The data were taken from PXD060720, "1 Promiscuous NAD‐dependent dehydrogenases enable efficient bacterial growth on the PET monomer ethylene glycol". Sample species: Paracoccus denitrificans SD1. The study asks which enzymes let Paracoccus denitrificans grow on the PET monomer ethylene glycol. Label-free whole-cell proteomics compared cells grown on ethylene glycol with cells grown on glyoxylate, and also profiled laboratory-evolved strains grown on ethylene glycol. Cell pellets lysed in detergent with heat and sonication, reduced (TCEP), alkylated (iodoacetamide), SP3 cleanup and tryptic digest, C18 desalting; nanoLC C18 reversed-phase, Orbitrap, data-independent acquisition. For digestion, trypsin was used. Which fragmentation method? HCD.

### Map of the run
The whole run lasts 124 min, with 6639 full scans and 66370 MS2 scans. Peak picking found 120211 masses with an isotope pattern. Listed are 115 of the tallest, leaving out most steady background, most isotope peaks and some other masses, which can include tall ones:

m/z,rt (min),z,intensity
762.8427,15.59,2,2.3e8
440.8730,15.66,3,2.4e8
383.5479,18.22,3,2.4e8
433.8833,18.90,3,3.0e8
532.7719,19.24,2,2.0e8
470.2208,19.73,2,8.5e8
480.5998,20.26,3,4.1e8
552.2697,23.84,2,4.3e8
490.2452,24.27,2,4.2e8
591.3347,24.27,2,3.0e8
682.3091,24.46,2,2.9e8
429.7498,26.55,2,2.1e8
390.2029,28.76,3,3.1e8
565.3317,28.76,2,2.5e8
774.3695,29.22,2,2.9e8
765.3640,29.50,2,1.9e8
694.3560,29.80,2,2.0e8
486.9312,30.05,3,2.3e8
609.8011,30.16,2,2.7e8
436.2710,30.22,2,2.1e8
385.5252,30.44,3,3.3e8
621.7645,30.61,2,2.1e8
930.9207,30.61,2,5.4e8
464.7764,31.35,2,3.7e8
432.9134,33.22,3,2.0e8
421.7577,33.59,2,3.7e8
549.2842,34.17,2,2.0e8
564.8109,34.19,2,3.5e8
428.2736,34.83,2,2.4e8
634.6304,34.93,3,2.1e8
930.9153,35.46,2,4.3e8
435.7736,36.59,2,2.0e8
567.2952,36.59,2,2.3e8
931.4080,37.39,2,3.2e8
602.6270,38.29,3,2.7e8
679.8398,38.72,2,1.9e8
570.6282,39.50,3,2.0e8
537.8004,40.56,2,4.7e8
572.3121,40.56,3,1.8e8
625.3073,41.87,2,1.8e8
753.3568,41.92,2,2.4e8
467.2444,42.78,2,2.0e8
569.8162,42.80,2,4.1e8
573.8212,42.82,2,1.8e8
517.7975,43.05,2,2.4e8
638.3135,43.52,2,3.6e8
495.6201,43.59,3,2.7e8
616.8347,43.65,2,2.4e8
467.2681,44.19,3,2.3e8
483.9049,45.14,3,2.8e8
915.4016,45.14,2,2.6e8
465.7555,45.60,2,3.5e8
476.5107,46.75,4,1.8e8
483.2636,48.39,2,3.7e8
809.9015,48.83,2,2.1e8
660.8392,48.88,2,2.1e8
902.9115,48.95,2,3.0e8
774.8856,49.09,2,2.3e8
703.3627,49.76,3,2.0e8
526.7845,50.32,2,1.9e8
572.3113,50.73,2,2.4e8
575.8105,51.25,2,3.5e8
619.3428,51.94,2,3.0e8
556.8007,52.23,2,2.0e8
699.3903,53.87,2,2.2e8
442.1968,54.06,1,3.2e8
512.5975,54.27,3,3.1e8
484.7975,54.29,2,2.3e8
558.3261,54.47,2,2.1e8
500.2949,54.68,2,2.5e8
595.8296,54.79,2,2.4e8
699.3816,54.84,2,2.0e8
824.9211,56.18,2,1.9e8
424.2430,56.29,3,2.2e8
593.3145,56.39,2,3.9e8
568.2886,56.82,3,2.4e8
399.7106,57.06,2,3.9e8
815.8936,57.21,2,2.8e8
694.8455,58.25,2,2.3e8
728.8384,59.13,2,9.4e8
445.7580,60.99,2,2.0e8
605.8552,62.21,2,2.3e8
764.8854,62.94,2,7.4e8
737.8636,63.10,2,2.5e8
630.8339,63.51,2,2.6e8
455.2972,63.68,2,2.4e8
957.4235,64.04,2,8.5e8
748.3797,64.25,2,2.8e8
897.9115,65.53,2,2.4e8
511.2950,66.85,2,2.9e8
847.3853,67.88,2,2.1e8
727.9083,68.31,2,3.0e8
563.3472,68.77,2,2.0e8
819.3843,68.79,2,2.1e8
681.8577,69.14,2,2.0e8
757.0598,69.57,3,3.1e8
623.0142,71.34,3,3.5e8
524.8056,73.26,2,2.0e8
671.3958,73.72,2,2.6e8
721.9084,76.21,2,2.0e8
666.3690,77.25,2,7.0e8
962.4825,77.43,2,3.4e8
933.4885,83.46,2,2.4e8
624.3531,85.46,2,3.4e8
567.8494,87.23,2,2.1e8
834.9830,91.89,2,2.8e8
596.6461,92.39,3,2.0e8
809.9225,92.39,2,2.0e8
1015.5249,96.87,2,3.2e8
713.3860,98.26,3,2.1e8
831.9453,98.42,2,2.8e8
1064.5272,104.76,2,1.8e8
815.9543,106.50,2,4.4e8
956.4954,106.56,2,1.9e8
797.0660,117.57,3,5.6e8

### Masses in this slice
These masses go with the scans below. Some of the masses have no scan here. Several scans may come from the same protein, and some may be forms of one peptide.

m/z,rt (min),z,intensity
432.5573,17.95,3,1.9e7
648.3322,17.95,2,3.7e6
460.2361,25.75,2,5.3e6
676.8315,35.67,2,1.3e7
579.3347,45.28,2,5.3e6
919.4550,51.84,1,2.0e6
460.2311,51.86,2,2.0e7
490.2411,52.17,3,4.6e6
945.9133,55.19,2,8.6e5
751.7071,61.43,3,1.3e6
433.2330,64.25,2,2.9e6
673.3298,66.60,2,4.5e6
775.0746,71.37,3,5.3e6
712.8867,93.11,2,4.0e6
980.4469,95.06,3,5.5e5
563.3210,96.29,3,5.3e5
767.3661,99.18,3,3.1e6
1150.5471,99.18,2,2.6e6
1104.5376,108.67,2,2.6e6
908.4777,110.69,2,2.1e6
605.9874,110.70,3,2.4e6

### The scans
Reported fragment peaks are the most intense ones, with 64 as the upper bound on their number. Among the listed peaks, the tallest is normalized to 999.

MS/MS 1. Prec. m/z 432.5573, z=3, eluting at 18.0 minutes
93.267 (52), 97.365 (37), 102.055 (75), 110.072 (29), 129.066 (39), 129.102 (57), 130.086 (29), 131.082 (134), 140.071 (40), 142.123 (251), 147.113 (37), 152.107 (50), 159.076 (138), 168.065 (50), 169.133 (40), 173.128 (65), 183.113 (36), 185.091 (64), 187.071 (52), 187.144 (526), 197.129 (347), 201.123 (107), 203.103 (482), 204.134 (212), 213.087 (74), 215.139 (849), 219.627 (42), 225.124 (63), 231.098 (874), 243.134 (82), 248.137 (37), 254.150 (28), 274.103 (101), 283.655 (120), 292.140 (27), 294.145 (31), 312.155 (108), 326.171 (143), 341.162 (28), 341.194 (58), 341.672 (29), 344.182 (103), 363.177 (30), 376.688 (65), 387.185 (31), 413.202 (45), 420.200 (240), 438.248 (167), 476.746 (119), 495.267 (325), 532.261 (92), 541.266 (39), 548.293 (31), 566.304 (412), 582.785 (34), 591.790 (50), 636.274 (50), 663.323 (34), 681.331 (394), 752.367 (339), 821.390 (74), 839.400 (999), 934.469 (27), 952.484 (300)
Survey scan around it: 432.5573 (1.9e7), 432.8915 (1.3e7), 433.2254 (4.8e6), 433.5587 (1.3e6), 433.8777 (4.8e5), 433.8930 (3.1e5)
Peaks accounted for: 839.400 (y9), 231.098 (internal-TE), 215.139 (b2), 187.144 (a2), 203.103 (internal-TE-28), 566.304 (y6), 681.331 (y7), 197.129 (b2-18), 752.367 (y8), 495.267 (y5), 952.484 (y10), 420.200 (y9^2), 204.134 (y2), 438.248 (y4), 326.171 (b3-18), 159.076 (internal-SA), 131.082 (internal-SA-28), 283.655 (y6^2), 476.746 (y10^2), 201.123 (internal-IS), 344.182 (b3), 274.103 (internal-SAD), 532.261 (y11-18^2), 243.134 (internal-EI), 102.055 (imm(E)), 821.390 (y9-18), 213.087 (internal-TE-18), 173.128 (internal-IS-28), 376.688 (y8^2), 225.124 (internal-EI-18), 341.194 (y3), 129.102 (y1-18), 187.071 (internal-AD), 591.790 (y12^2), 219.627 (y4^2), 129.066 (internal-AG), 541.266 (y11^2), 147.113 (y1), 248.137 (y5^2), 183.113 (internal-IS-18), 663.323 (y7-18), 582.785 (y12-18^2), 387.185 (internal-ISAD), 363.177 (internal-AGPH), 130.086 (y1-17), 110.072 (imm(H)), 934.469 (y10-18), 292.140 (internal-GPH)
Putative peptide: ITEISADAGPHGK
Estimated confidence: very high
Alternatives: none

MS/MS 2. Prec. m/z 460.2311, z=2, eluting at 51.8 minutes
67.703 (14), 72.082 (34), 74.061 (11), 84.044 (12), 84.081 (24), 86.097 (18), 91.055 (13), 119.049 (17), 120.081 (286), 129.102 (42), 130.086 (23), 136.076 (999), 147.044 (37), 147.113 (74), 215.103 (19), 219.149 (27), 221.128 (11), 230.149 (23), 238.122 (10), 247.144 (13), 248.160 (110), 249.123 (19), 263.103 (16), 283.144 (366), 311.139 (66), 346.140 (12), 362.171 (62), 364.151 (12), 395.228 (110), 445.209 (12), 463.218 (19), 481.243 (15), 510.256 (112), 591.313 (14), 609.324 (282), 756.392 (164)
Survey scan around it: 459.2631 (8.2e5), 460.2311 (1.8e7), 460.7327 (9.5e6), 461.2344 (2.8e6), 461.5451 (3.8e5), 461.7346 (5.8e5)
Peaks accounted for: 136.076 (imm(Y)), 283.144 (a2), 120.081 (imm(F)), 609.324 (y5), 756.392 (y6), 510.256 (y4), 395.228 (y3), 248.160 (y2), 147.113 (y1), 311.139 (b2), 362.171 (internal-FVD), 129.102 (y1-18), 72.082 (imm(V)), 219.149 (internal-FV-28), 84.081 (imm(K-17)), 230.149 (y2-18), 130.086 (y1-17), 215.103 (internal-VD), 249.123 (internal-FT), 463.218 (internal-VDFT), 263.103 (internal-DF), 591.313 (y5-18), 247.144 (internal-FV), 364.151 (internal-DFT), 346.140 (internal-DFT-18), 74.061 (imm(T)), 221.128 (internal-FT-28)
Putative peptide: YFVDFTK
Estimated confidence: very high
Alternatives: none

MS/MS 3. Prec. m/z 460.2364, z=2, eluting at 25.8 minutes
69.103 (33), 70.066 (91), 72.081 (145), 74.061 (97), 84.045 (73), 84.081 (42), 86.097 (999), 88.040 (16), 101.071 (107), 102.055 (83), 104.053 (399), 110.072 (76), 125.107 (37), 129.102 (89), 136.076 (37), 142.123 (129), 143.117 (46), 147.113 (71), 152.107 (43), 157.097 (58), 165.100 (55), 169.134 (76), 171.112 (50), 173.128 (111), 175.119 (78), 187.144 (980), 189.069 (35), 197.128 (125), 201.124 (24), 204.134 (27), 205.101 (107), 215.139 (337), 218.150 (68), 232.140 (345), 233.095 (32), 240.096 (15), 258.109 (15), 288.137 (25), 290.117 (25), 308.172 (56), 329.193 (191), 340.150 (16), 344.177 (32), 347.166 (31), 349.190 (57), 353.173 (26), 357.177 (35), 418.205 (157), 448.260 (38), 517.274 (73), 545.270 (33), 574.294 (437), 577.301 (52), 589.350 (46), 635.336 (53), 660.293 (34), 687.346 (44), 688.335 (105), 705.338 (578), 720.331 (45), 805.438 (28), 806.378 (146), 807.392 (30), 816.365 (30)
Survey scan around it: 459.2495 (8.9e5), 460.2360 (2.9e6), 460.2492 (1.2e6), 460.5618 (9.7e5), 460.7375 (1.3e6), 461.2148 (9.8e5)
Peaks accounted for: 86.097 (imm(L/I)), 187.144 (a2), 705.338 (y7), 574.294 (y6), 104.053 (imm(M)), 232.140 (y2), 215.139 (b2), 418.205 (y4), 806.378 (y8), 72.081 (imm(V)), 197.128 (b2-18), 205.101 (internal-TM-28), 688.335 (b7), 74.061 (imm(T)), 129.102 (internal-GV-28), 175.119 (y1), 517.274 (y5), 157.097 (internal-GV), 171.112 (internal-VA), 143.117 (internal-VA-28), 189.069 (internal-MG), 233.095 (internal-TM), 347.166 (y3), 353.173 (y7^2), 290.117 (internal-TMG), 288.137 (internal-MGV), 88.040 (imm(D))
Putative peptide: LTMGVADGR
Estimated confidence: very high
Alternatives: none

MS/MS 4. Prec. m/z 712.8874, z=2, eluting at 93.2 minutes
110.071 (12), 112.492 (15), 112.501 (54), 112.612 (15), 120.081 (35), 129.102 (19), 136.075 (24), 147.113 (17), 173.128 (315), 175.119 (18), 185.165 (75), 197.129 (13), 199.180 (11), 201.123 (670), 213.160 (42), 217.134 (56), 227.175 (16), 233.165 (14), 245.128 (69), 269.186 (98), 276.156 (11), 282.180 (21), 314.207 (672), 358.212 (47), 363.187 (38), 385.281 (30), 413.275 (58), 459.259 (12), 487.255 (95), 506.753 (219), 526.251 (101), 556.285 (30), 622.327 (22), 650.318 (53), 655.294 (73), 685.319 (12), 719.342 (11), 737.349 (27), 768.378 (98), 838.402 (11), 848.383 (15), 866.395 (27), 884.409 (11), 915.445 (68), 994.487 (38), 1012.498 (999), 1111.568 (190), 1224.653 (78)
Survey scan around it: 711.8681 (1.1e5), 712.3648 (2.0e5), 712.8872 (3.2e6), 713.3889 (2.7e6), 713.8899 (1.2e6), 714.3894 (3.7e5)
Peaks accounted for: 1012.498 (y8), 314.207 (b3), 201.123 (b2), 173.128 (a2), 506.753 (y8^2), 1111.568 (y9), 526.251 (y4), 768.378 (y6), 487.255 (internal-PFLE), 1224.653 (y10), 185.165 (internal-IV-28), 655.294 (y5), 245.128 (internal-PF), 915.445 (y7), 413.275 (b4), 217.134 (internal-PF-28), 650.318 (internal-PFLEY), 358.212 (internal-PFL), 213.160 (internal-IV), 363.187 (y3), 994.487 (y8-18), 120.081 (imm(F)), 556.285 (y9^2), 385.281 (a4), 737.349 (internal-PFLEYS), 136.075 (imm(Y)), 129.102 (y1-18), 147.113 (y1), 227.175 (internal-LI), 197.129 (internal-VP), 276.156 (y2), 199.180 (internal-LI-28)
Putative peptide: SLIVPFLEYSEK
Estimated confidence: very high
Alternatives: none

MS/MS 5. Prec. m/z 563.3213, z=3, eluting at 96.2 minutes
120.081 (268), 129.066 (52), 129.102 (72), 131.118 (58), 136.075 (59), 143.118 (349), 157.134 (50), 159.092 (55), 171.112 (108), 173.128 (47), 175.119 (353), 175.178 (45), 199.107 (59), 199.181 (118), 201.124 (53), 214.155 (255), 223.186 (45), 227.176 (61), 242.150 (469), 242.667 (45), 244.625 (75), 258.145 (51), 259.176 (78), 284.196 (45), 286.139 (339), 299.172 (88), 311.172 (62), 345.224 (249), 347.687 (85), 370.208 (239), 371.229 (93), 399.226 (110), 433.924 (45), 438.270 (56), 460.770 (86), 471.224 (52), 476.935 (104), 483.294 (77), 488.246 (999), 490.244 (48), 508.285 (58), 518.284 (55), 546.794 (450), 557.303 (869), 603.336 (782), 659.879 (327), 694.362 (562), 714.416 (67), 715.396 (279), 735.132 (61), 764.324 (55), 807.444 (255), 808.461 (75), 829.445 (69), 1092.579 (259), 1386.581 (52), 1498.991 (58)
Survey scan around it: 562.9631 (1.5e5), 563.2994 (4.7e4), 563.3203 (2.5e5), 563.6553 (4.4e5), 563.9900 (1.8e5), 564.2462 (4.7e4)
Peaks accounted for: 557.303 (y5), 603.336 (y11^2), 694.362 (y6), 242.150 (b3), 546.794 (y10^2), 175.119 (y1), 143.118 (internal-GL-28), 286.139 (internal-LGD), 659.879 (y12^2), 715.396 (y13-17^2), 1092.579 (y10), 807.444 (y7), 214.155 (a3), 345.224 (y3), 370.208 (b4), 199.181 (internal-IL-28), 399.226 (internal-ILGD), 171.112 (internal-GL), 299.172 (internal-GLQ), 460.770 (y8^2), 347.687 (y6^2), 483.294 (b5), 227.176 (internal-IL), 518.284 (y9^2), 129.066 (b2), 284.196 (internal-ILG)
Putative peptide: AGLQILGDILHPDGIR
Estimated confidence: very high
Alternatives: none

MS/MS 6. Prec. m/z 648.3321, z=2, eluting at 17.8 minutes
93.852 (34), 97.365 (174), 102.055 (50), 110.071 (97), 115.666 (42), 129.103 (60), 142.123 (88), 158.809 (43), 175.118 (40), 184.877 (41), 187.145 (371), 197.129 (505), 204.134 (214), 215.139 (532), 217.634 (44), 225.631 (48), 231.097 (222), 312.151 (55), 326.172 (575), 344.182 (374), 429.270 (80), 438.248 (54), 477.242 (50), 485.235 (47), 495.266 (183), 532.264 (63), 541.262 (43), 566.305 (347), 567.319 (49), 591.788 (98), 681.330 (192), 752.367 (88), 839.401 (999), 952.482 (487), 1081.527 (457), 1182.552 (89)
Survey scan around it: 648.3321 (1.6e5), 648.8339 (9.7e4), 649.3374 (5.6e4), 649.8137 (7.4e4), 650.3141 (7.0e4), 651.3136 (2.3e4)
Same neutral mass as scan 1, at another charge and at about the same time. Recurring here: scan 1's y5, y6, y7, y8, y9, y10, y11^2 and y12^2.
Peaks accounted for: 839.401 (y9), 326.172 (b3-18), 215.139 (b2), 197.129 (b2-18), 952.482 (y10), 1081.527 (y11), 344.182 (b3), 187.145 (a2), 566.305 (y6), 231.097 (internal-TE), 204.134 (y2), 681.330 (y7), 495.266 (y5), 591.788 (y12^2), 110.071 (imm(H)), 752.367 (y8), 532.264 (y11-18^2), 129.103 (y1-18), 438.248 (y4), 102.055 (imm(E)), 541.262 (y11^2)
Putative peptide: ITEISADAGPHGK
Estimated confidence: very high
Alternatives: none

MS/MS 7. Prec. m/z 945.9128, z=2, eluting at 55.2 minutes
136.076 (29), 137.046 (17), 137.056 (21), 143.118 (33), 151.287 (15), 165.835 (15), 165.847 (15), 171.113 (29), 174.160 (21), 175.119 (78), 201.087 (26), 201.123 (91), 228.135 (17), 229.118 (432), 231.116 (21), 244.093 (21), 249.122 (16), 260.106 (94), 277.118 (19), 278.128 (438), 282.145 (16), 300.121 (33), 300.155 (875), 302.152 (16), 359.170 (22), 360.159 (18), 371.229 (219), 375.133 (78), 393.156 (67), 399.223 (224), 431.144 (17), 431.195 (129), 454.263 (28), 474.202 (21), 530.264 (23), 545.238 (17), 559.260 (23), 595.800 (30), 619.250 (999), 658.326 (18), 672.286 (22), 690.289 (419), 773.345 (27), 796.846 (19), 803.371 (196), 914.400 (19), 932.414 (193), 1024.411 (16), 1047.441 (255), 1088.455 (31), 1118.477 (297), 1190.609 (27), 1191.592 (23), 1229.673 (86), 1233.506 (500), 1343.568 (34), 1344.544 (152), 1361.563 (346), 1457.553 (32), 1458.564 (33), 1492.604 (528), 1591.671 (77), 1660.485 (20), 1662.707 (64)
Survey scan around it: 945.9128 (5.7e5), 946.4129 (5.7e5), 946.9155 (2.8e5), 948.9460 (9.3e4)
Peaks accounted for: 619.250 (y5), 300.155 (b3), 1492.604 (y13), 1233.506 (y11), 278.128 (y2), 229.118 (b2), 690.289 (y6), 1361.563 (y12), 1118.477 (y10), 1047.441 (y9), 399.223 (b4), 371.229 (a4), 803.371 (y7), 932.414 (y8), 1344.544 (y12-17), 431.195 (internal-EAVM), 260.106 (internal-MQ), 201.123 (a2), 175.119 (y1), 375.133 (internal-MQD), 1591.671 (y14), 393.156 (y3), 1662.707 (y15), 143.118 (internal-AV-28), 1088.455 (b10), 171.113 (internal-AV), 773.345 (b7), 201.087 (internal-EA), 530.264 (b5), 474.202 (internal-VMQD), 244.093 (internal-QD), 231.116 (internal-VM), 914.400 (y8-18), 658.326 (b6), 431.144 (internal-DADE), 282.145 (b3-18), 302.152 (internal-AVM)
Putative peptide: VEAVMQDADELAPEDCR
Estimated confidence: high
Alternatives: none

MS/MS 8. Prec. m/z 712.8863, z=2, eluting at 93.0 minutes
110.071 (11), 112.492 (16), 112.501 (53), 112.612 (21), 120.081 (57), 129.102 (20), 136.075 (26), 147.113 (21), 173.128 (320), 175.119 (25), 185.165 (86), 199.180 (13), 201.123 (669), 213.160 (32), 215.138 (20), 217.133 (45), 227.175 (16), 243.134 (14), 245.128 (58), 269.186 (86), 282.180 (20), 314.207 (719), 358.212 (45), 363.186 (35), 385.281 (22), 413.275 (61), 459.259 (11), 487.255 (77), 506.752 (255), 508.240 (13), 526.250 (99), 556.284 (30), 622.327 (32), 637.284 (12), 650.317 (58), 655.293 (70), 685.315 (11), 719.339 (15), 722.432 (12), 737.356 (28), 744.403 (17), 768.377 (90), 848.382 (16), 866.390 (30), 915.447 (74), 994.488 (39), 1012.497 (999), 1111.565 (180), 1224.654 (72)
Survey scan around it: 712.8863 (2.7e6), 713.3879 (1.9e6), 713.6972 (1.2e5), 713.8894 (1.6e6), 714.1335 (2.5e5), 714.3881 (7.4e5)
Same precursor as scan 4 and at about the same time. Shared peaks include scan 4's y5, y6, y7, y8, y8^2, y9, y9^2 and y10.
Peaks accounted for: 1012.497 (y8), 314.207 (b3), 201.123 (b2), 173.128 (a2), 506.752 (y8^2), 1111.565 (y9), 526.250 (y4), 768.377 (y6), 185.165 (internal-IV-28), 487.255 (internal-PFLE), 915.447 (y7), 1224.654 (y10), 655.293 (y5), 413.275 (b4), 245.128 (internal-PF), 650.317 (internal-PFLEY), 120.081 (imm(F)), 358.212 (internal-PFL), 217.133 (internal-PF-28), 994.488 (y8-18), 363.186 (y3), 213.160 (internal-IV), 556.284 (y9^2), 136.075 (imm(Y)), 385.281 (a4), 147.113 (y1), 215.138 (internal-LE-28), 129.102 (y1-18), 227.175 (internal-LI), 243.134 (internal-LE), 199.180 (internal-LI-28), 508.240 (y4-18), 637.284 (y5-18)
Putative peptide: SLIVPFLEYSEK
Estimated confidence: very high
Alternatives: none

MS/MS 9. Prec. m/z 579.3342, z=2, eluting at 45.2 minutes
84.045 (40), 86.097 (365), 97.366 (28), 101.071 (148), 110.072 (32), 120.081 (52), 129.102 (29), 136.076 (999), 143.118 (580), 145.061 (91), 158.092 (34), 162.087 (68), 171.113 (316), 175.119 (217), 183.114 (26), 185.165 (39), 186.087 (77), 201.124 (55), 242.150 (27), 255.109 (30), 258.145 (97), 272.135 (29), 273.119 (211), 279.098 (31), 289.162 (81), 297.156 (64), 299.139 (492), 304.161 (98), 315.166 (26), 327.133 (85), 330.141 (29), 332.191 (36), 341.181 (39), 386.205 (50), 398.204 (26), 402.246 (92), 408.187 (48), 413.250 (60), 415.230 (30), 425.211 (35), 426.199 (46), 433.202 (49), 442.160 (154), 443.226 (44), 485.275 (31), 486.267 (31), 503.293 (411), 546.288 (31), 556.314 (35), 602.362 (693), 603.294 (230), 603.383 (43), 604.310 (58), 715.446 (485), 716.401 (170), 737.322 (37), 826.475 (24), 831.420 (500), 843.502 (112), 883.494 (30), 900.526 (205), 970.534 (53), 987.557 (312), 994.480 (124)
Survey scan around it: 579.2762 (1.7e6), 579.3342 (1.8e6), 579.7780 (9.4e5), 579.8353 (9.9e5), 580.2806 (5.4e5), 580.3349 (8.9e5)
Peaks accounted for: 602.362 (y5), 143.118 (a2), 715.446 (y6), 503.293 (y4), 86.097 (imm(L/I)), 171.113 (b2), 987.557 (y9), 175.119 (y1), 273.119 (internal-SGQ), 900.526 (y8), 101.071 (imm(Q)), 843.502 (y7), 258.145 (b3), 402.246 (y3), 145.061 (internal-SG), 289.162 (y2), 186.087 (internal-GQ), 297.156 (b4-18), 413.250 (y7-18^2), 201.124 (internal-LS), 970.534 (y9-17), 386.205 (internal-LSGQ), 426.199 (b5-17), 443.226 (b5), 84.045 (imm(Q-17)), 556.314 (b6), 425.211 (b5-18), 158.092 (y1-17), 486.267 (y4-17), 415.230 (a5), 255.109 (internal-SGQ-18), 883.494 (y8-17), 272.135 (y2-17), 242.150 (internal-QI), 183.114 (internal-LS-18), 315.166 (b4), 826.475 (y7-17)
Putative peptide: GLSGQIVTLNR
Estimated confidence: very high
Alternatives: none
Likely interfering peptide: YYDLGIEER, 2+, precursor 579.28. Ions: 304.161 (y2), 327.133 (b2), 433.202 (y3), 442.160 (b3), 546.288 (y4), 831.420 (y7), 994.480 (y8)

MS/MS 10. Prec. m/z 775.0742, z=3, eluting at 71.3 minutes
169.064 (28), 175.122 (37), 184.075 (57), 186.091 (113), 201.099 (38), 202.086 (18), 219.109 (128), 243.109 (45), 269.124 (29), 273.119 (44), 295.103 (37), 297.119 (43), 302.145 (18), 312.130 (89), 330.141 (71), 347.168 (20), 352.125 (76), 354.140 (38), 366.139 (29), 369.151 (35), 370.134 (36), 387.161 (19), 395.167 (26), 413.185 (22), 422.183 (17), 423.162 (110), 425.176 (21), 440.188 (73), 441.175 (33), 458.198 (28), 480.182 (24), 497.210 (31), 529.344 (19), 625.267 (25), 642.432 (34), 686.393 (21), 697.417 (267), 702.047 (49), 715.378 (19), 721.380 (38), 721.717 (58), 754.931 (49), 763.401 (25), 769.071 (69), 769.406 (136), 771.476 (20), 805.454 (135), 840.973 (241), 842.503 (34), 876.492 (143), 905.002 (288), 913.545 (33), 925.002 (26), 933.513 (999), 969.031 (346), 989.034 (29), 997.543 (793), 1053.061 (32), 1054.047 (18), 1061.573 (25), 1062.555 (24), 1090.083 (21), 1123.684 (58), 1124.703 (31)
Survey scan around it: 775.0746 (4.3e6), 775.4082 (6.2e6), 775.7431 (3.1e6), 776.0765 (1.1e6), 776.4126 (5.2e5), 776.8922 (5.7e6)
Peaks accounted for: 933.513 (y18^2), 997.543 (y20^2), 969.031 (y19^2), 905.002 (y17^2), 697.417 (y12^2), 840.973 (y15^2), 876.492 (y16^2), 769.406 (precursor-17^3), 805.454 (y14^2), 312.130 (b4-18), 440.188 (b6-18), 330.141 (b4), 769.071 (precursor-18^3), 1123.684 (y10), 754.931 (y13^2), 243.109 (internal-GQG), 273.119 (internal-SGQ), 370.134 (b5-17), 369.151 (b5-18), 642.432 (y5), 842.503 (y7), 441.175 (b6-17), 913.545 (y8), 1053.061 (y21-17^2), 497.210 (b7-18), 989.034 (y20-17^2), 458.198 (b6), 925.002 (y18-17^2), 625.267 (b9-18), 1061.573 (y21^2), 1090.083 (y22^2), 771.476 (y6), 529.344 (y4), 387.161 (b5), 302.145 (a4)
Putative peptide: GSGQGAGGAATDNRPIAAEILQLR
Estimated confidence: very high
Alternatives: none

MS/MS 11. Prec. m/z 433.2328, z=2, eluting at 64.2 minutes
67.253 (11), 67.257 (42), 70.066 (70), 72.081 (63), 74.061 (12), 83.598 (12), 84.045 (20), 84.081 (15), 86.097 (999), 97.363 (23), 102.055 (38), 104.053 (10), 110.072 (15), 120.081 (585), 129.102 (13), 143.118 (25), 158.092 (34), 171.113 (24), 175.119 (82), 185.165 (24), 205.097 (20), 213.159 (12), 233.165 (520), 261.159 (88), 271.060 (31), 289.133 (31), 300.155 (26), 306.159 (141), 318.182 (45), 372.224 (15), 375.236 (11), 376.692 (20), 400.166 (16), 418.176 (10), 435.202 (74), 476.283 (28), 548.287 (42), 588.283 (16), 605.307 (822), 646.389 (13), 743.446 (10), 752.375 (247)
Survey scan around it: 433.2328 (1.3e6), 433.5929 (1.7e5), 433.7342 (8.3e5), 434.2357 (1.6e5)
Peaks accounted for: 86.097 (imm(L/I)), 605.307 (y5), 120.081 (imm(F)), 233.165 (a2), 752.375 (y6), 306.159 (y2), 261.159 (b2), 175.119 (y1), 435.202 (y3), 318.182 (b3), 548.287 (y4), 102.055 (imm(E)), 158.092 (y1-17), 289.133 (y2-17), 300.155 (internal-GIE), 143.118 (internal-GI-28), 171.113 (internal-GI), 376.692 (y6^2), 205.097 (internal-FG), 84.045 (imm(E-18)), 588.283 (y5-17), 418.176 (y3-17), 104.053 (imm(M))
Putative peptide: LFGIEMR
Estimated confidence: very high
Alternatives: none

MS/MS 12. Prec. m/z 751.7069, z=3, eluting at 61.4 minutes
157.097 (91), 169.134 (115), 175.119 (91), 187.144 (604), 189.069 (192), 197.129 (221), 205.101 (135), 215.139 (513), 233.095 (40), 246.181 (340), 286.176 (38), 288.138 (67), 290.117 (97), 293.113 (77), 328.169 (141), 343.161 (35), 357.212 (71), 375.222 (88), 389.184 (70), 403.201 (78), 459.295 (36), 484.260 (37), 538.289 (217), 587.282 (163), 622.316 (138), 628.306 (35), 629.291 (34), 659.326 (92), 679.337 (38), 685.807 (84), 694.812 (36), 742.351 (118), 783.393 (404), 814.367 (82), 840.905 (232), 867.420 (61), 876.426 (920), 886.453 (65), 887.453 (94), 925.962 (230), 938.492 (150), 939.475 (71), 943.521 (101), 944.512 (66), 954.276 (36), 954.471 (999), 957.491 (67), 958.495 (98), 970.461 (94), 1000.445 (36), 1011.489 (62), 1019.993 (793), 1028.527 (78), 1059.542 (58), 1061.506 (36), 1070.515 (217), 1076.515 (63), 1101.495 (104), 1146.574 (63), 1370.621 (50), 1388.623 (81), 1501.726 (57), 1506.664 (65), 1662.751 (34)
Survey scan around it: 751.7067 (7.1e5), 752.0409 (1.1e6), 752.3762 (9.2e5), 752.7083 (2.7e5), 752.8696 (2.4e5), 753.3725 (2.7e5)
Peaks accounted for: 954.471 (y18^2), 876.426 (y16^2), 1019.993 (y19^2), 187.144 (a2), 215.139 (b2), 783.393 (y14^2), 246.181 (y2), 840.905 (y15^2), 925.962 (y17^2), 197.129 (b2-18), 1070.515 (y20^2), 538.289 (y4), 189.069 (internal-MG), 938.492 (y8), 328.169 (b3-18), 205.101 (internal-TM-28), 742.351 (b15-18^2), 290.117 (internal-TMG), 157.097 (internal-GV), 375.222 (y3), 403.201 (b4), 293.113 (internal-YE), 357.212 (y3-18), 389.184 (internal-TMGV), 288.138 (internal-MGV), 867.420 (y16-18^2), 233.095 (internal-TM), 484.260 (b5-18), 1061.506 (y20-18^2), 343.161 (internal-GVAD)
Putative peptide: LTMGVADGRVEADGETIYEVK
Estimated confidence: very high
Alternatives: none

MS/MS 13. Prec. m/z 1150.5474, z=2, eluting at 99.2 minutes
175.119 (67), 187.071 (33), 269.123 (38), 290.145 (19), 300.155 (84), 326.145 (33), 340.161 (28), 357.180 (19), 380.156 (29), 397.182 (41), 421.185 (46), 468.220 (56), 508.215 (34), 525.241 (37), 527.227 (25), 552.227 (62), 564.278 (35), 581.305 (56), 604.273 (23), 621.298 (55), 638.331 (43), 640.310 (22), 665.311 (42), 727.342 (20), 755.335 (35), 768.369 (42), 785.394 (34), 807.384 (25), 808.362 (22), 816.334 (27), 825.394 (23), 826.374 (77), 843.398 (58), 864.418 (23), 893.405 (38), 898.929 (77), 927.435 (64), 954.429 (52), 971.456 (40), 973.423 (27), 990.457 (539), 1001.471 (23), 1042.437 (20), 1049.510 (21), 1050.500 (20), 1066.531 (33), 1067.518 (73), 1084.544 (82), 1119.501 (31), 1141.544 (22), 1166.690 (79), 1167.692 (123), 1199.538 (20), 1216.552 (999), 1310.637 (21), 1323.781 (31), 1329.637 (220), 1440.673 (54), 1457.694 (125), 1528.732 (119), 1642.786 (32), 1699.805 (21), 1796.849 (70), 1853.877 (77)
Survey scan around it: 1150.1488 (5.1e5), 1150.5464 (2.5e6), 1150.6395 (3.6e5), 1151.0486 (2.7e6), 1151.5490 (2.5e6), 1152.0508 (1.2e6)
Peaks accounted for: 1216.552 (y10), 990.457 (y8), 1329.637 (y11), 1457.694 (y12), 1528.732 (y13), 300.155 (b3), 1084.544 (b11), 898.929 (y16^2), 826.374 (b9-17), 1853.877 (y17), 1067.518 (b11-17), 1796.849 (y16), 175.119 (y1), 927.435 (y17^2), 552.227 (y4), 843.398 (b9), 581.305 (internal-PGNAQL), 468.220 (internal-PGNAQ), 1440.673 (y12-17), 954.429 (b10-17), 421.185 (y3), 665.311 (y5), 971.456 (b10), 269.123 (internal-PGN), 893.405 (y7), 755.335 (b8-17), 1066.531 (b11-18), 326.145 (internal-GPGN), 187.071 (b2), 1642.786 (y14), 1119.501 (y9), 340.161 (internal-PGNA), 973.423 (y8-17), 825.394 (b9-18), 640.310 (b7-18), 1141.544 (precursor-18^2), 1310.637 (b13), 1699.805 (y15), 290.145 (y2)
Putative peptide: GELFGPGNAQLPEPPMLMMDR
Estimated confidence: very high
Alternatives: none

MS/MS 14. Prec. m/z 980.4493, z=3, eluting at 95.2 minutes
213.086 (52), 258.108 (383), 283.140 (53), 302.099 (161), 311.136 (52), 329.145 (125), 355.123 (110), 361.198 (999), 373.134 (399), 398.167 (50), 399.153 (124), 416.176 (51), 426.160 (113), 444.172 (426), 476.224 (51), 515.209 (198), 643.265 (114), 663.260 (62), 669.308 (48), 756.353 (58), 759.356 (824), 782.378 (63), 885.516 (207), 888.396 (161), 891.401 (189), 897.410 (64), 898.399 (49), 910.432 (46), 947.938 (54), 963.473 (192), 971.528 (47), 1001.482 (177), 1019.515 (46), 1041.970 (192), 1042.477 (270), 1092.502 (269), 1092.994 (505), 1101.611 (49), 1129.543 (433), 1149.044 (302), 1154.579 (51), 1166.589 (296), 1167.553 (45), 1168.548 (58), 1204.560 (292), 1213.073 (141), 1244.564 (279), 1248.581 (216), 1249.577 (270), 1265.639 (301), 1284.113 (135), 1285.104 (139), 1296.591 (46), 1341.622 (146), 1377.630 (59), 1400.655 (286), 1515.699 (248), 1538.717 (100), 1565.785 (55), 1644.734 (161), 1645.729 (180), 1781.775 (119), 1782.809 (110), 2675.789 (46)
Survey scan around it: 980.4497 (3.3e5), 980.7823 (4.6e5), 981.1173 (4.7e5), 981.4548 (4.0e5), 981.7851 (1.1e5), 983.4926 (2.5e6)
Peaks accounted for: 361.198 (y2), 759.356 (y5), 1129.543 (y9), 444.172 (b5), 373.134 (b4), 258.108 (b3), 1400.655 (y12), 1244.564 (y10), 515.209 (b6), 1001.482 (y7), 302.099 (internal-DAD), 888.396 (y6), 329.145 (internal-ADAA), 643.265 (b7), 426.160 (b5-18), 355.123 (b4-18), 756.353 (b8), 476.224 (y3), 416.176 (a5)
Putative peptide: ADADAAQLTGMLHENGVN[Deamidated]GALEPWDWR as its M+1 isotope
Estimated confidence: high
Alternatives: none

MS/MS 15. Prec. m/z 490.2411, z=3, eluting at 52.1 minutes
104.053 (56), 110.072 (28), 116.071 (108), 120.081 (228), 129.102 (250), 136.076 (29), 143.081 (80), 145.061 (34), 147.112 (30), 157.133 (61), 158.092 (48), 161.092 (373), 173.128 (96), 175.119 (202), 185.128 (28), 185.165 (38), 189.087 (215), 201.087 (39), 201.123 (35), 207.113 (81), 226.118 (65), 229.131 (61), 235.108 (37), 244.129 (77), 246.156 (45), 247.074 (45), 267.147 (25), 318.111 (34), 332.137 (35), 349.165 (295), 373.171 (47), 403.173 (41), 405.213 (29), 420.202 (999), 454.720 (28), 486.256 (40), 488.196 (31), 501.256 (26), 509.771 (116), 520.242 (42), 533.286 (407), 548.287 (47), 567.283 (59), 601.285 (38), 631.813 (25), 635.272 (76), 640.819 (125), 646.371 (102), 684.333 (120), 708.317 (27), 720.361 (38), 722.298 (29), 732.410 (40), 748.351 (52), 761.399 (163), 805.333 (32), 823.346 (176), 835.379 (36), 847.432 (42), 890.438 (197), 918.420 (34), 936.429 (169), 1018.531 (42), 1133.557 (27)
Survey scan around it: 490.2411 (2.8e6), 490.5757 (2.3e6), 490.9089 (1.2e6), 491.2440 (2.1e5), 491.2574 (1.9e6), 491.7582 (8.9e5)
Peaks accounted for: 420.202 (y4), 533.286 (y5), 161.092 (a2), 349.165 (y3), 120.081 (imm(F)), 189.087 (b2), 175.119 (y1), 890.438 (y8), 823.346 (b7), 936.429 (b8), 761.399 (y7), 640.819 (y11^2), 684.333 (y12^2), 509.771 (y9^2), 646.371 (y6), 207.113 (internal-SF-28), 244.129 (internal-DK), 229.131 (y2-17), 157.133 (internal-LA-28), 567.283 (y10^2), 158.092 (y1-17), 373.171 (internal-DKE), 246.156 (y2), 520.242 (internal-FDKE), 1018.531 (y9), 403.173 (y4-17), 486.256 (internal-KEDL), 235.108 (internal-SF), 332.137 (y3-17), 918.420 (b8-18), 805.333 (b7-18), 488.196 (internal-DKED), 185.128 (internal-LA), 708.317 (b6), 1133.557 (y10), 501.256 (y9-17^2), 631.813 (y11-18^2), 267.147 (y5^2)
Putative peptide: TSFDKEDLLACAR
Estimated confidence: high
Alternatives: none

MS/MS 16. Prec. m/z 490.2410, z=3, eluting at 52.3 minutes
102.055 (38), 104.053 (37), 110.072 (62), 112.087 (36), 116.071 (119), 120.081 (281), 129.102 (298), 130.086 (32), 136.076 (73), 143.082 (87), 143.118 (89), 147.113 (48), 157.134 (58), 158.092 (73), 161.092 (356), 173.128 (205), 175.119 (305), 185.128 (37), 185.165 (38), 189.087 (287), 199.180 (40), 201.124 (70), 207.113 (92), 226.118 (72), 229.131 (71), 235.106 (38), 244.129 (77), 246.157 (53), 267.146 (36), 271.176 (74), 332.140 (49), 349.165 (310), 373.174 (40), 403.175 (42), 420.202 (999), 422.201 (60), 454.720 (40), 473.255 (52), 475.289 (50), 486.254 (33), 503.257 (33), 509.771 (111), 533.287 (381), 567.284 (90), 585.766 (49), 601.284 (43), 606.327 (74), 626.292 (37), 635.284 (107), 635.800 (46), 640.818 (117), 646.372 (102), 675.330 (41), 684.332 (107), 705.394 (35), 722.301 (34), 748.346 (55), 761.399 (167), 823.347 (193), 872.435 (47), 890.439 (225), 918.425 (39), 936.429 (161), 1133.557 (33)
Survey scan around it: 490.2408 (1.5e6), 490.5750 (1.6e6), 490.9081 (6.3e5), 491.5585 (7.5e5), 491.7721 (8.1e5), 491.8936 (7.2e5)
The same precursor as scan 15 and at about the same time. Recurring here: that scan's y6, y7, y8, y9^2, y10, y10^2, y11^2 and y12^2.
Peaks accounted for: 420.202 (y4), 533.287 (y5), 161.092 (a2), 349.165 (y3), 175.119 (y1), 189.087 (b2), 120.081 (imm(F)), 890.439 (y8), 823.347 (b7), 761.399 (y7), 936.429 (b8), 640.818 (y11^2), 509.771 (y9^2), 684.332 (y12^2), 646.372 (y6), 207.113 (internal-SF-28), 567.284 (y10^2), 244.129 (internal-DK), 158.092 (y1-17), 229.131 (y2-17), 157.134 (internal-LA-28), 246.157 (y2), 332.140 (y3-17), 872.435 (y8-18), 403.175 (y4-17), 675.330 (y12-18^2), 373.174 (internal-DKE), 918.425 (b8-18), 235.106 (internal-SF), 102.055 (imm(E)), 185.128 (internal-LA), 267.146 (y5^2), 112.087 (imm(R-17)), 486.254 (internal-KEDL), 1133.557 (y10)
Putative peptide: TSFDKEDLLACAR
Estimated confidence: high
Alternatives: none

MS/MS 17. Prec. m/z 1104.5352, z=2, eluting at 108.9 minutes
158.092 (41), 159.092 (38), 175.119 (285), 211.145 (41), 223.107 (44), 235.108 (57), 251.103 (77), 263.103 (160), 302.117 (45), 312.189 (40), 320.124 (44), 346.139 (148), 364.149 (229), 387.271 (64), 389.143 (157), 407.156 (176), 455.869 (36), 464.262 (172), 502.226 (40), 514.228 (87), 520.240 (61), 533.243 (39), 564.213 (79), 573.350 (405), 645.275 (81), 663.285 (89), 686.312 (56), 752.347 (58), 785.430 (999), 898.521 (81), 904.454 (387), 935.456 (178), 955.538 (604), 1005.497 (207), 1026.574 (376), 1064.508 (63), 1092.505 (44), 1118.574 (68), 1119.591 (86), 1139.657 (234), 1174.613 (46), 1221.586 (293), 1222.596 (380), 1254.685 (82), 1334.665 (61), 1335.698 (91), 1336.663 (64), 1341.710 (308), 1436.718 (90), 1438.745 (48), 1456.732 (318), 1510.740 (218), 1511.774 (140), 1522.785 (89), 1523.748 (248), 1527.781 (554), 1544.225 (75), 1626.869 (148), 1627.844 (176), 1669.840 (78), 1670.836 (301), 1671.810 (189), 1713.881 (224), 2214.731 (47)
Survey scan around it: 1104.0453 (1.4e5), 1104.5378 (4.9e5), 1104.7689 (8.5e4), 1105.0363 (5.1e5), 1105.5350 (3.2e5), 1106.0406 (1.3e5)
Peaks accounted for: 785.430 (y6), 955.538 (y8), 1527.781 (y14), 573.350 (y4), 1026.574 (y9), 1456.732 (y13), 1341.710 (y12), 175.119 (y1), 1139.657 (y10), 364.149 (b3), 1713.881 (y16), 263.103 (b2), 346.139 (b3-18), 663.285 (b6-18), 1254.685 (y11), 898.521 (y7), 564.213 (b5-18), 387.271 (y3), 235.108 (a2), 1438.745 (y13-18), 158.092 (y1-17), 211.145 (internal-LP), 159.092 (imm(W))
Putative peptide: DFTMSVADSDLAGLPDWLVR
Estimated confidence: very high
Alternatives: none

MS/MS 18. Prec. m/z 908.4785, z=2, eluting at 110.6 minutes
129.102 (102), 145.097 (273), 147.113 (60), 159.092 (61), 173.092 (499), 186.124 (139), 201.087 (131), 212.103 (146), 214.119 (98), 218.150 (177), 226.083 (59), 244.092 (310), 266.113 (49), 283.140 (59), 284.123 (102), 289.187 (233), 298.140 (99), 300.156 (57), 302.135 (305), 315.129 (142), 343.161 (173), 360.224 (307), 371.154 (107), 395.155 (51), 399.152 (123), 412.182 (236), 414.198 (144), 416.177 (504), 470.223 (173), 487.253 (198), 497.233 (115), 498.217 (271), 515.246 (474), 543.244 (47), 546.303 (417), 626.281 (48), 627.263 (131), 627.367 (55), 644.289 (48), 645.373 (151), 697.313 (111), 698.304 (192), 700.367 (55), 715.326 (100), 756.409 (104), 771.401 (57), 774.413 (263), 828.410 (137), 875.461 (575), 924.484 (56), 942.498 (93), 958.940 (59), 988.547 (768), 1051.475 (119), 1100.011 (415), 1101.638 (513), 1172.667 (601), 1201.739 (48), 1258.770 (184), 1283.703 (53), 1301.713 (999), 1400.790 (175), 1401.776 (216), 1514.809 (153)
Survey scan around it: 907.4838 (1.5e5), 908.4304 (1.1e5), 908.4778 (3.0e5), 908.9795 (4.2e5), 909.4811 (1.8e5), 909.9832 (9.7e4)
Peaks accounted for: 1301.713 (y12), 988.547 (y9), 1172.667 (y11), 875.461 (y8), 1101.638 (y10), 416.177 (b4), 173.092 (b2), 515.246 (b5), 546.303 (y5), 244.092 (internal-EN), 360.224 (y4), 302.135 (b3), 145.097 (a2), 498.217 (b5-17), 774.413 (y7), 289.187 (y3), 487.253 (a5), 698.304 (b7-17), 218.150 (y2), 1400.790 (y13), 343.161 (internal-ENV), 1514.809 (y14), 645.373 (y6), 414.198 (internal-AENV), 315.129 (internal-AEN), 186.124 (internal-NV-28), 828.410 (b8), 201.087 (internal-AE), 627.263 (b6-17), 399.152 (b4-17), 497.233 (b5-18), 697.313 (b7-18), 756.409 (y7-18), 129.102 (y1-18), 284.123 (b3-18), 715.326 (b7), 214.119 (internal-NV), 159.092 (imm(W)), 147.113 (y1), 226.083 (internal-EN-18), 300.156 (internal-VEA), 1283.703 (y12-18), 644.289 (b6), 626.281 (b6-18)
Putative peptide: TAENVEALLTEVWAAAK
Estimated confidence: very high
Alternatives: none

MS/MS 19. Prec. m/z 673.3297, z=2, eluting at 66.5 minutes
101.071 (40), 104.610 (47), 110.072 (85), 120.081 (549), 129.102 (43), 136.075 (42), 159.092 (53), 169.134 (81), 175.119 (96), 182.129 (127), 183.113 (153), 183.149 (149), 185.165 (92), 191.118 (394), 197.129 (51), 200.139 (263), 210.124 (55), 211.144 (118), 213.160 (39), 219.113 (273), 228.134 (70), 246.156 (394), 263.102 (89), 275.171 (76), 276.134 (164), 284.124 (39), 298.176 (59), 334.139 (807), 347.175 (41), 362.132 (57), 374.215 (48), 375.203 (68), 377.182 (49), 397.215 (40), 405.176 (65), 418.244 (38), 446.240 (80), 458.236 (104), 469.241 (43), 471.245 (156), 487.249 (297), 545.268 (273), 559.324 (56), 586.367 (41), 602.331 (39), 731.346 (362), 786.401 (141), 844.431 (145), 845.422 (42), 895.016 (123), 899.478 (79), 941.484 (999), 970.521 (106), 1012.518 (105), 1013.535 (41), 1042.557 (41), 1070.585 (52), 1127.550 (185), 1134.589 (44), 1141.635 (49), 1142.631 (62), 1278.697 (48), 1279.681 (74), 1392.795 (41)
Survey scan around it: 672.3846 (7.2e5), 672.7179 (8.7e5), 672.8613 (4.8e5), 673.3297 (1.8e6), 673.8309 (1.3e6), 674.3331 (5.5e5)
Peaks accounted for: 941.484 (y8), 334.139 (b3), 120.081 (imm(F)), 246.156 (y2), 191.118 (a2), 731.346 (y6), 219.113 (b2), 545.268 (y5), 1127.550 (y10), 471.245 (y8^2), 183.149 (internal-PL-28), 844.431 (y7), 211.144 (internal-PL), 1012.518 (y9), 458.236 (y4), 175.119 (y1), 263.102 (internal-FD), 405.176 (b4), 159.092 (imm(W)), 377.182 (a4), 284.124 (internal-DAP)
Putative peptide: AFDAPLWSPDAR
Estimated confidence: very high
Alternatives: none
Likely interfering peptide: QVPVTVLHVDNVQVIAQR, 3+, precursor 672.38. Ions: 228.134 (b2), 374.215 (y3), 586.367 (y5), 1042.557 (y9), 1141.635 (y10), 1278.697 (y11)

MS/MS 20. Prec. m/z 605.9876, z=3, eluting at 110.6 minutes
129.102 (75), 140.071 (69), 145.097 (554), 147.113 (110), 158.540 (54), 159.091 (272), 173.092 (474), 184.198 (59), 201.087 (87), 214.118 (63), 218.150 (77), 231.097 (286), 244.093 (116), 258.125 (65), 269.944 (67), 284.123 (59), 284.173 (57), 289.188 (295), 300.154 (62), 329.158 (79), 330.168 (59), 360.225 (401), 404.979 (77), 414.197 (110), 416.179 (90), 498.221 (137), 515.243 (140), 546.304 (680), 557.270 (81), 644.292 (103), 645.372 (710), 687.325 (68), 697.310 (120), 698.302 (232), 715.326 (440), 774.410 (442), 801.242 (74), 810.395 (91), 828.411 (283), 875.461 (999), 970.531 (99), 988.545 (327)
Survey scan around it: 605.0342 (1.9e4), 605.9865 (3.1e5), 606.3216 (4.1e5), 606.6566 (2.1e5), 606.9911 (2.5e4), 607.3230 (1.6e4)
The same neutral mass as scan 18, at another charge and at about the same time. Recurring here: scan 18's y2, y3, y4, y5, y6, y7, y8 and y9.
Peaks accounted for: 875.461 (y8), 645.372 (y6), 546.304 (y5), 145.097 (y3^2), 173.092 (b2), 774.410 (y7), 715.326 (b7), 360.225 (y4), 988.545 (y9), 289.188 (y3), 231.097 (internal-TE), 828.411 (b8), 159.091 (imm(W)), 698.302 (b7-17), 515.243 (b5), 498.221 (b5-17), 697.310 (b7-18), 244.093 (internal-EN), 414.197 (internal-AENV), 147.113 (y1), 644.292 (b6), 970.531 (y9-18), 810.395 (b8-18), 416.179 (b4), 201.087 (internal-AE), 329.158 (internal-WAA), 218.150 (y2), 129.102 (y1-18), 258.125 (internal-WA), 214.118 (internal-NV), 300.154 (internal-VEA), 284.123 (b3-18), 330.168 (internal-TEV)
Putative peptide: TAENVEALLTEVWAAAK
Estimated confidence: very high
Alternatives: none

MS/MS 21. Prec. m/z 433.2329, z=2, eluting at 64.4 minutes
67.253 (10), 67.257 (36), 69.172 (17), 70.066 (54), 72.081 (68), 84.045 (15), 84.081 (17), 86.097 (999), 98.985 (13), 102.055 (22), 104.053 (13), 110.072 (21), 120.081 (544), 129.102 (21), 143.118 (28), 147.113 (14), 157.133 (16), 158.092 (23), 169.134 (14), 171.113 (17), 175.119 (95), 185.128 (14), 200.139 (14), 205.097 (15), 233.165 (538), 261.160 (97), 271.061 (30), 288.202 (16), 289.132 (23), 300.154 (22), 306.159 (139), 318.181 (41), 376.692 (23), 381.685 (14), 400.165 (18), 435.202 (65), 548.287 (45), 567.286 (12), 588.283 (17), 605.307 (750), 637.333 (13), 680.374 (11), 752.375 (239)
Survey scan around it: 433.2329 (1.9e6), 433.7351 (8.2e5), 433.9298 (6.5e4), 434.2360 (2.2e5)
Same precursor as scan 11 and at about the same time. The peaks in common include that scan's b3, y1, y2, y3, y4, y5, y6 and y6^2.
Peaks accounted for: 86.097 (imm(L/I)), 605.307 (y5), 120.081 (imm(F)), 233.165 (a2), 752.375 (y6), 306.159 (y2), 261.160 (b2), 175.119 (y1), 435.202 (y3), 548.287 (y4), 318.181 (b3), 143.118 (internal-GI-28), 376.692 (y6^2), 289.132 (y2-17), 158.092 (y1-17), 300.154 (internal-GIE), 102.055 (imm(E)), 171.113 (internal-GI), 588.283 (y5-17), 84.045 (imm(E-18)), 205.097 (internal-FG), 104.053 (imm(M))
Putative peptide: LFGIEMR
Estimated confidence: very high
Alternatives: none

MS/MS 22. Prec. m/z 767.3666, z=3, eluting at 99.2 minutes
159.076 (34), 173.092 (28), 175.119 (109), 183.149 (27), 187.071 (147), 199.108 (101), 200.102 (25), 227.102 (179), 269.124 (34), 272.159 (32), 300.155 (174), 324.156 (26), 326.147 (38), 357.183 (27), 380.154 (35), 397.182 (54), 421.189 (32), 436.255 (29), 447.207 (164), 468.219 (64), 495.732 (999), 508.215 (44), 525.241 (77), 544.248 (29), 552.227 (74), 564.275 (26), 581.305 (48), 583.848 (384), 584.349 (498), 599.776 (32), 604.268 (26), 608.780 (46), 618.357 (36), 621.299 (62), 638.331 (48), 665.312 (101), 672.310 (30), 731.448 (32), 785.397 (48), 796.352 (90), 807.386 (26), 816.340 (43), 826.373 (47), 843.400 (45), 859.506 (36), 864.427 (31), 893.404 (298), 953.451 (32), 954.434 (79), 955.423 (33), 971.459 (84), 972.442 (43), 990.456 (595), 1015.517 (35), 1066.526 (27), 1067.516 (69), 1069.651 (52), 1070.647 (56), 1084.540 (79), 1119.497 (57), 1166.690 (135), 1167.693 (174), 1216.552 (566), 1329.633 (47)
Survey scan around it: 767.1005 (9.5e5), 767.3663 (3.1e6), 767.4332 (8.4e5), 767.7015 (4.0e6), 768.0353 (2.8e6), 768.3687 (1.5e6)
The same neutral mass as scan 13, in a different charge state and at about the same time. The peaks in common include that scan's y3, y4, y5, y7, y8, y9, y10 and y11.
Peaks accounted for: 495.732 (y8^2), 990.456 (y8), 1216.552 (y10), 893.404 (y7), 227.102 (internal-PE), 300.155 (b3), 447.207 (y7^2), 187.071 (b2), 175.119 (y1), 199.108 (internal-PE-28), 665.312 (y5), 796.352 (y6), 971.459 (b10), 954.434 (b10-17), 1084.540 (b11), 552.227 (y4), 1067.516 (b11-17), 468.219 (internal-PGNAQ), 1119.497 (y9), 581.305 (internal-PGNAQL), 1329.633 (y11), 826.373 (b9-17), 608.780 (y10^2), 843.400 (b9), 972.442 (y8-18), 326.147 (internal-GPGN), 159.076 (a2), 269.124 (internal-PGN), 272.159 (a3), 953.451 (b10-18), 599.776 (y10-18^2), 421.189 (y3), 1066.526 (b11-18), 604.268 (internal-PMLMM), 324.156 (y5-18^2), 200.102 (internal-AQ)
Putative peptide: GELFGPGNAQLPEPPMLMMDR
Estimated confidence: very high
Alternatives: none

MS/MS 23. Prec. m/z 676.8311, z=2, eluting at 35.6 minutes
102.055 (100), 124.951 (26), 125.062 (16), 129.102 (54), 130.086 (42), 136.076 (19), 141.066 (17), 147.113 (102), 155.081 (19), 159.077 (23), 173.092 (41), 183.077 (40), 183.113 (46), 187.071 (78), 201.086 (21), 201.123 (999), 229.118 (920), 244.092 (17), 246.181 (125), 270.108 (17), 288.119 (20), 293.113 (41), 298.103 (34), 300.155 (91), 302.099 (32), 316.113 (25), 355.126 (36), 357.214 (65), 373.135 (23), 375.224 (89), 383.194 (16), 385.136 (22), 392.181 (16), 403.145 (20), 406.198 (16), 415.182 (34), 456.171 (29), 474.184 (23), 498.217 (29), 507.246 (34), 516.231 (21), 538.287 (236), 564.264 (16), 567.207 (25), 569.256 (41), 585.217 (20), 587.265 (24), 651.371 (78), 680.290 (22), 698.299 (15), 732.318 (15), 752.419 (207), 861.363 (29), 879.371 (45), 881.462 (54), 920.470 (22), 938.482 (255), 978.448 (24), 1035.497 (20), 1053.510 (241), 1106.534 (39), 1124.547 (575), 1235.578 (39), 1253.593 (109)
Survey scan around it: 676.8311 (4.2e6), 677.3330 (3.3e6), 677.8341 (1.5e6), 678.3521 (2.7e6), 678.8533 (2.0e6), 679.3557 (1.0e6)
Relative to scan 12, this peptide measures about 900.45 Da lighter. Recurring here: scan 12's y2, y3, y4 and y8.
Peaks accounted for: 201.123 (a2), 229.118 (b2), 1124.547 (y10), 938.482 (y8), 1053.510 (y9), 538.287 (y4), 752.419 (y6), 246.181 (y2), 1253.593 (y11), 147.113 (y1), 102.055 (imm(E)), 300.155 (b3), 375.224 (y3), 187.071 (internal-AD), 651.371 (y5), 357.214 (y3-18), 881.462 (y7), 129.102 (y1-18), 130.086 (y1-17), 293.113 (internal-YE), 173.092 (internal-EA-28), 183.077 (internal-EA-18), 1235.578 (y11-18), 1106.534 (y10-18), 415.182 (b4), 507.246 (internal-ETIY), 298.103 (internal-EAD-18), 302.099 (internal-DGE), 316.113 (internal-EAD), 978.448 (b9), 373.135 (internal-EADG), 159.077 (internal-AD-28), 920.470 (y8-18), 201.086 (internal-EA), 1035.497 (y9-18), 403.145 (internal-DGET), 288.119 (internal-GET), 136.076 (imm(Y)), 244.092 (internal-ADG), 270.108 (internal-GET-18), 392.181 (internal-YEV), 406.198 (internal-IYE)
Putative peptide: VEADGETIYEVK
Estimated confidence: very high
Alternatives: none

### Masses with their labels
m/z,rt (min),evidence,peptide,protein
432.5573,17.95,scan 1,ITEISADAGPHGK,3-hydroxyacyl-[acyl-carrier-protein] dehydratase FabA (A1B2K2)
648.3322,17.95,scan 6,ITEISADAGPHGK,3-hydroxyacyl-[acyl-carrier-protein] dehydratase FabA (A1B2K2)
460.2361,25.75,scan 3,LTMGVADGR,3-hydroxyacyl-[acyl-carrier-protein] dehydratase FabA (A1B2K2)
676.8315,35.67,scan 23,VEADGETIYEVK,3-hydroxyacyl-[acyl-carrier-protein] dehydratase FabA (A1B2K2)
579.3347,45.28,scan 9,GLSGQIVTLNR,"Peptidyl-dipeptidase Dcp, Metallo peptidase, MEROPS family M03A (A1B3E3)"
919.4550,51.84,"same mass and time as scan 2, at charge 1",YFVDFTK,3-hydroxyacyl-[acyl-carrier-protein] dehydratase FabA (A1B2K2)
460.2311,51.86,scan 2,YFVDFTK,3-hydroxyacyl-[acyl-carrier-protein] dehydratase FabA (A1B2K2)
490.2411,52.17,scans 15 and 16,TSFDKEDLLACAR,3-hydroxyacyl-[acyl-carrier-protein] dehydratase FabA (A1B2K2)
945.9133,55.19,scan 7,VEAVMQDADELAPEDCR,"Peptidyl-dipeptidase Dcp, Metallo peptidase, MEROPS family M03A (A1B3E3)"
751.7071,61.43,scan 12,LTMGVADGRVEADGETIYEVK,3-hydroxyacyl-[acyl-carrier-protein] dehydratase FabA (A1B2K2)
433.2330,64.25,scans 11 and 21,LFGIEMR,"Peptidyl-dipeptidase Dcp, Metallo peptidase, MEROPS family M03A (A1B3E3)"
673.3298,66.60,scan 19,AFDAPLWSPDAR,"Peptidyl-dipeptidase Dcp, Metallo peptidase, MEROPS family M03A (A1B3E3)"
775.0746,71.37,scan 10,GSGQGAGGAATDNRPIAAEILQLR,"Peptidyl-dipeptidase Dcp, Metallo peptidase, MEROPS family M03A (A1B3E3)"
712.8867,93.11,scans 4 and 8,SLIVPFLEYSEK,"Peptidyl-dipeptidase Dcp, Metallo peptidase, MEROPS family M03A (A1B3E3)"
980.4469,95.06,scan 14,ADADAAQLTGMLHENGVN[Deamidated]GALEPWDWR as its M+1 isotope,"Peptidyl-dipeptidase Dcp, Metallo peptidase, MEROPS family M03A (A1B3E3)"
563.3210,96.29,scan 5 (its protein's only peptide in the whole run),AGLQILGDILHPDGIR,Uncharacterized protein (A1B8E4) (rests on one peptide)
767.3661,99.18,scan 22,GELFGPGNAQLPEPPMLMMDR,3-hydroxyacyl-[acyl-carrier-protein] dehydratase FabA (A1B2K2)
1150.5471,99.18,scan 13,GELFGPGNAQLPEPPMLMMDR,3-hydroxyacyl-[acyl-carrier-protein] dehydratase FabA (A1B2K2)
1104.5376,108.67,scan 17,DFTMSVADSDLAGLPDWLVR,"Peptidyl-dipeptidase Dcp, Metallo peptidase, MEROPS family M03A (A1B3E3)"
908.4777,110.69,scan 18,TAENVEALLTEVWAAAK,"Peptidyl-dipeptidase Dcp, Metallo peptidase, MEROPS family M03A (A1B3E3)"
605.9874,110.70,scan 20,TAENVEALLTEVWAAAK,"Peptidyl-dipeptidase Dcp, Metallo peptidase, MEROPS family M03A (A1B3E3)"

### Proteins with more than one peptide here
- Scans 1, 2, 3, 6, 12, 13, 15, 16, 22 and 23: 7 peptides of 3-hydroxyacyl-[acyl-carrier-protein] dehydratase FabA (Pden_1649, A1B2K2). These scans cover residues 6-52, 127-133 and 140-160 of its 169 residues.
- Scans 4, 7, 8, 9, 10, 11, 14, 17, 18, 19, 20 and 21: 9 peptides of Peptidyl-dipeptidase Dcp, Metallo peptidase, MEROPS family M03A (Pden_1944, A1B3E3). These scans cover residues 113-129, 177-196, 206-228, 243-266, 290-306, 309-335 and 373-391 of its 678 residues.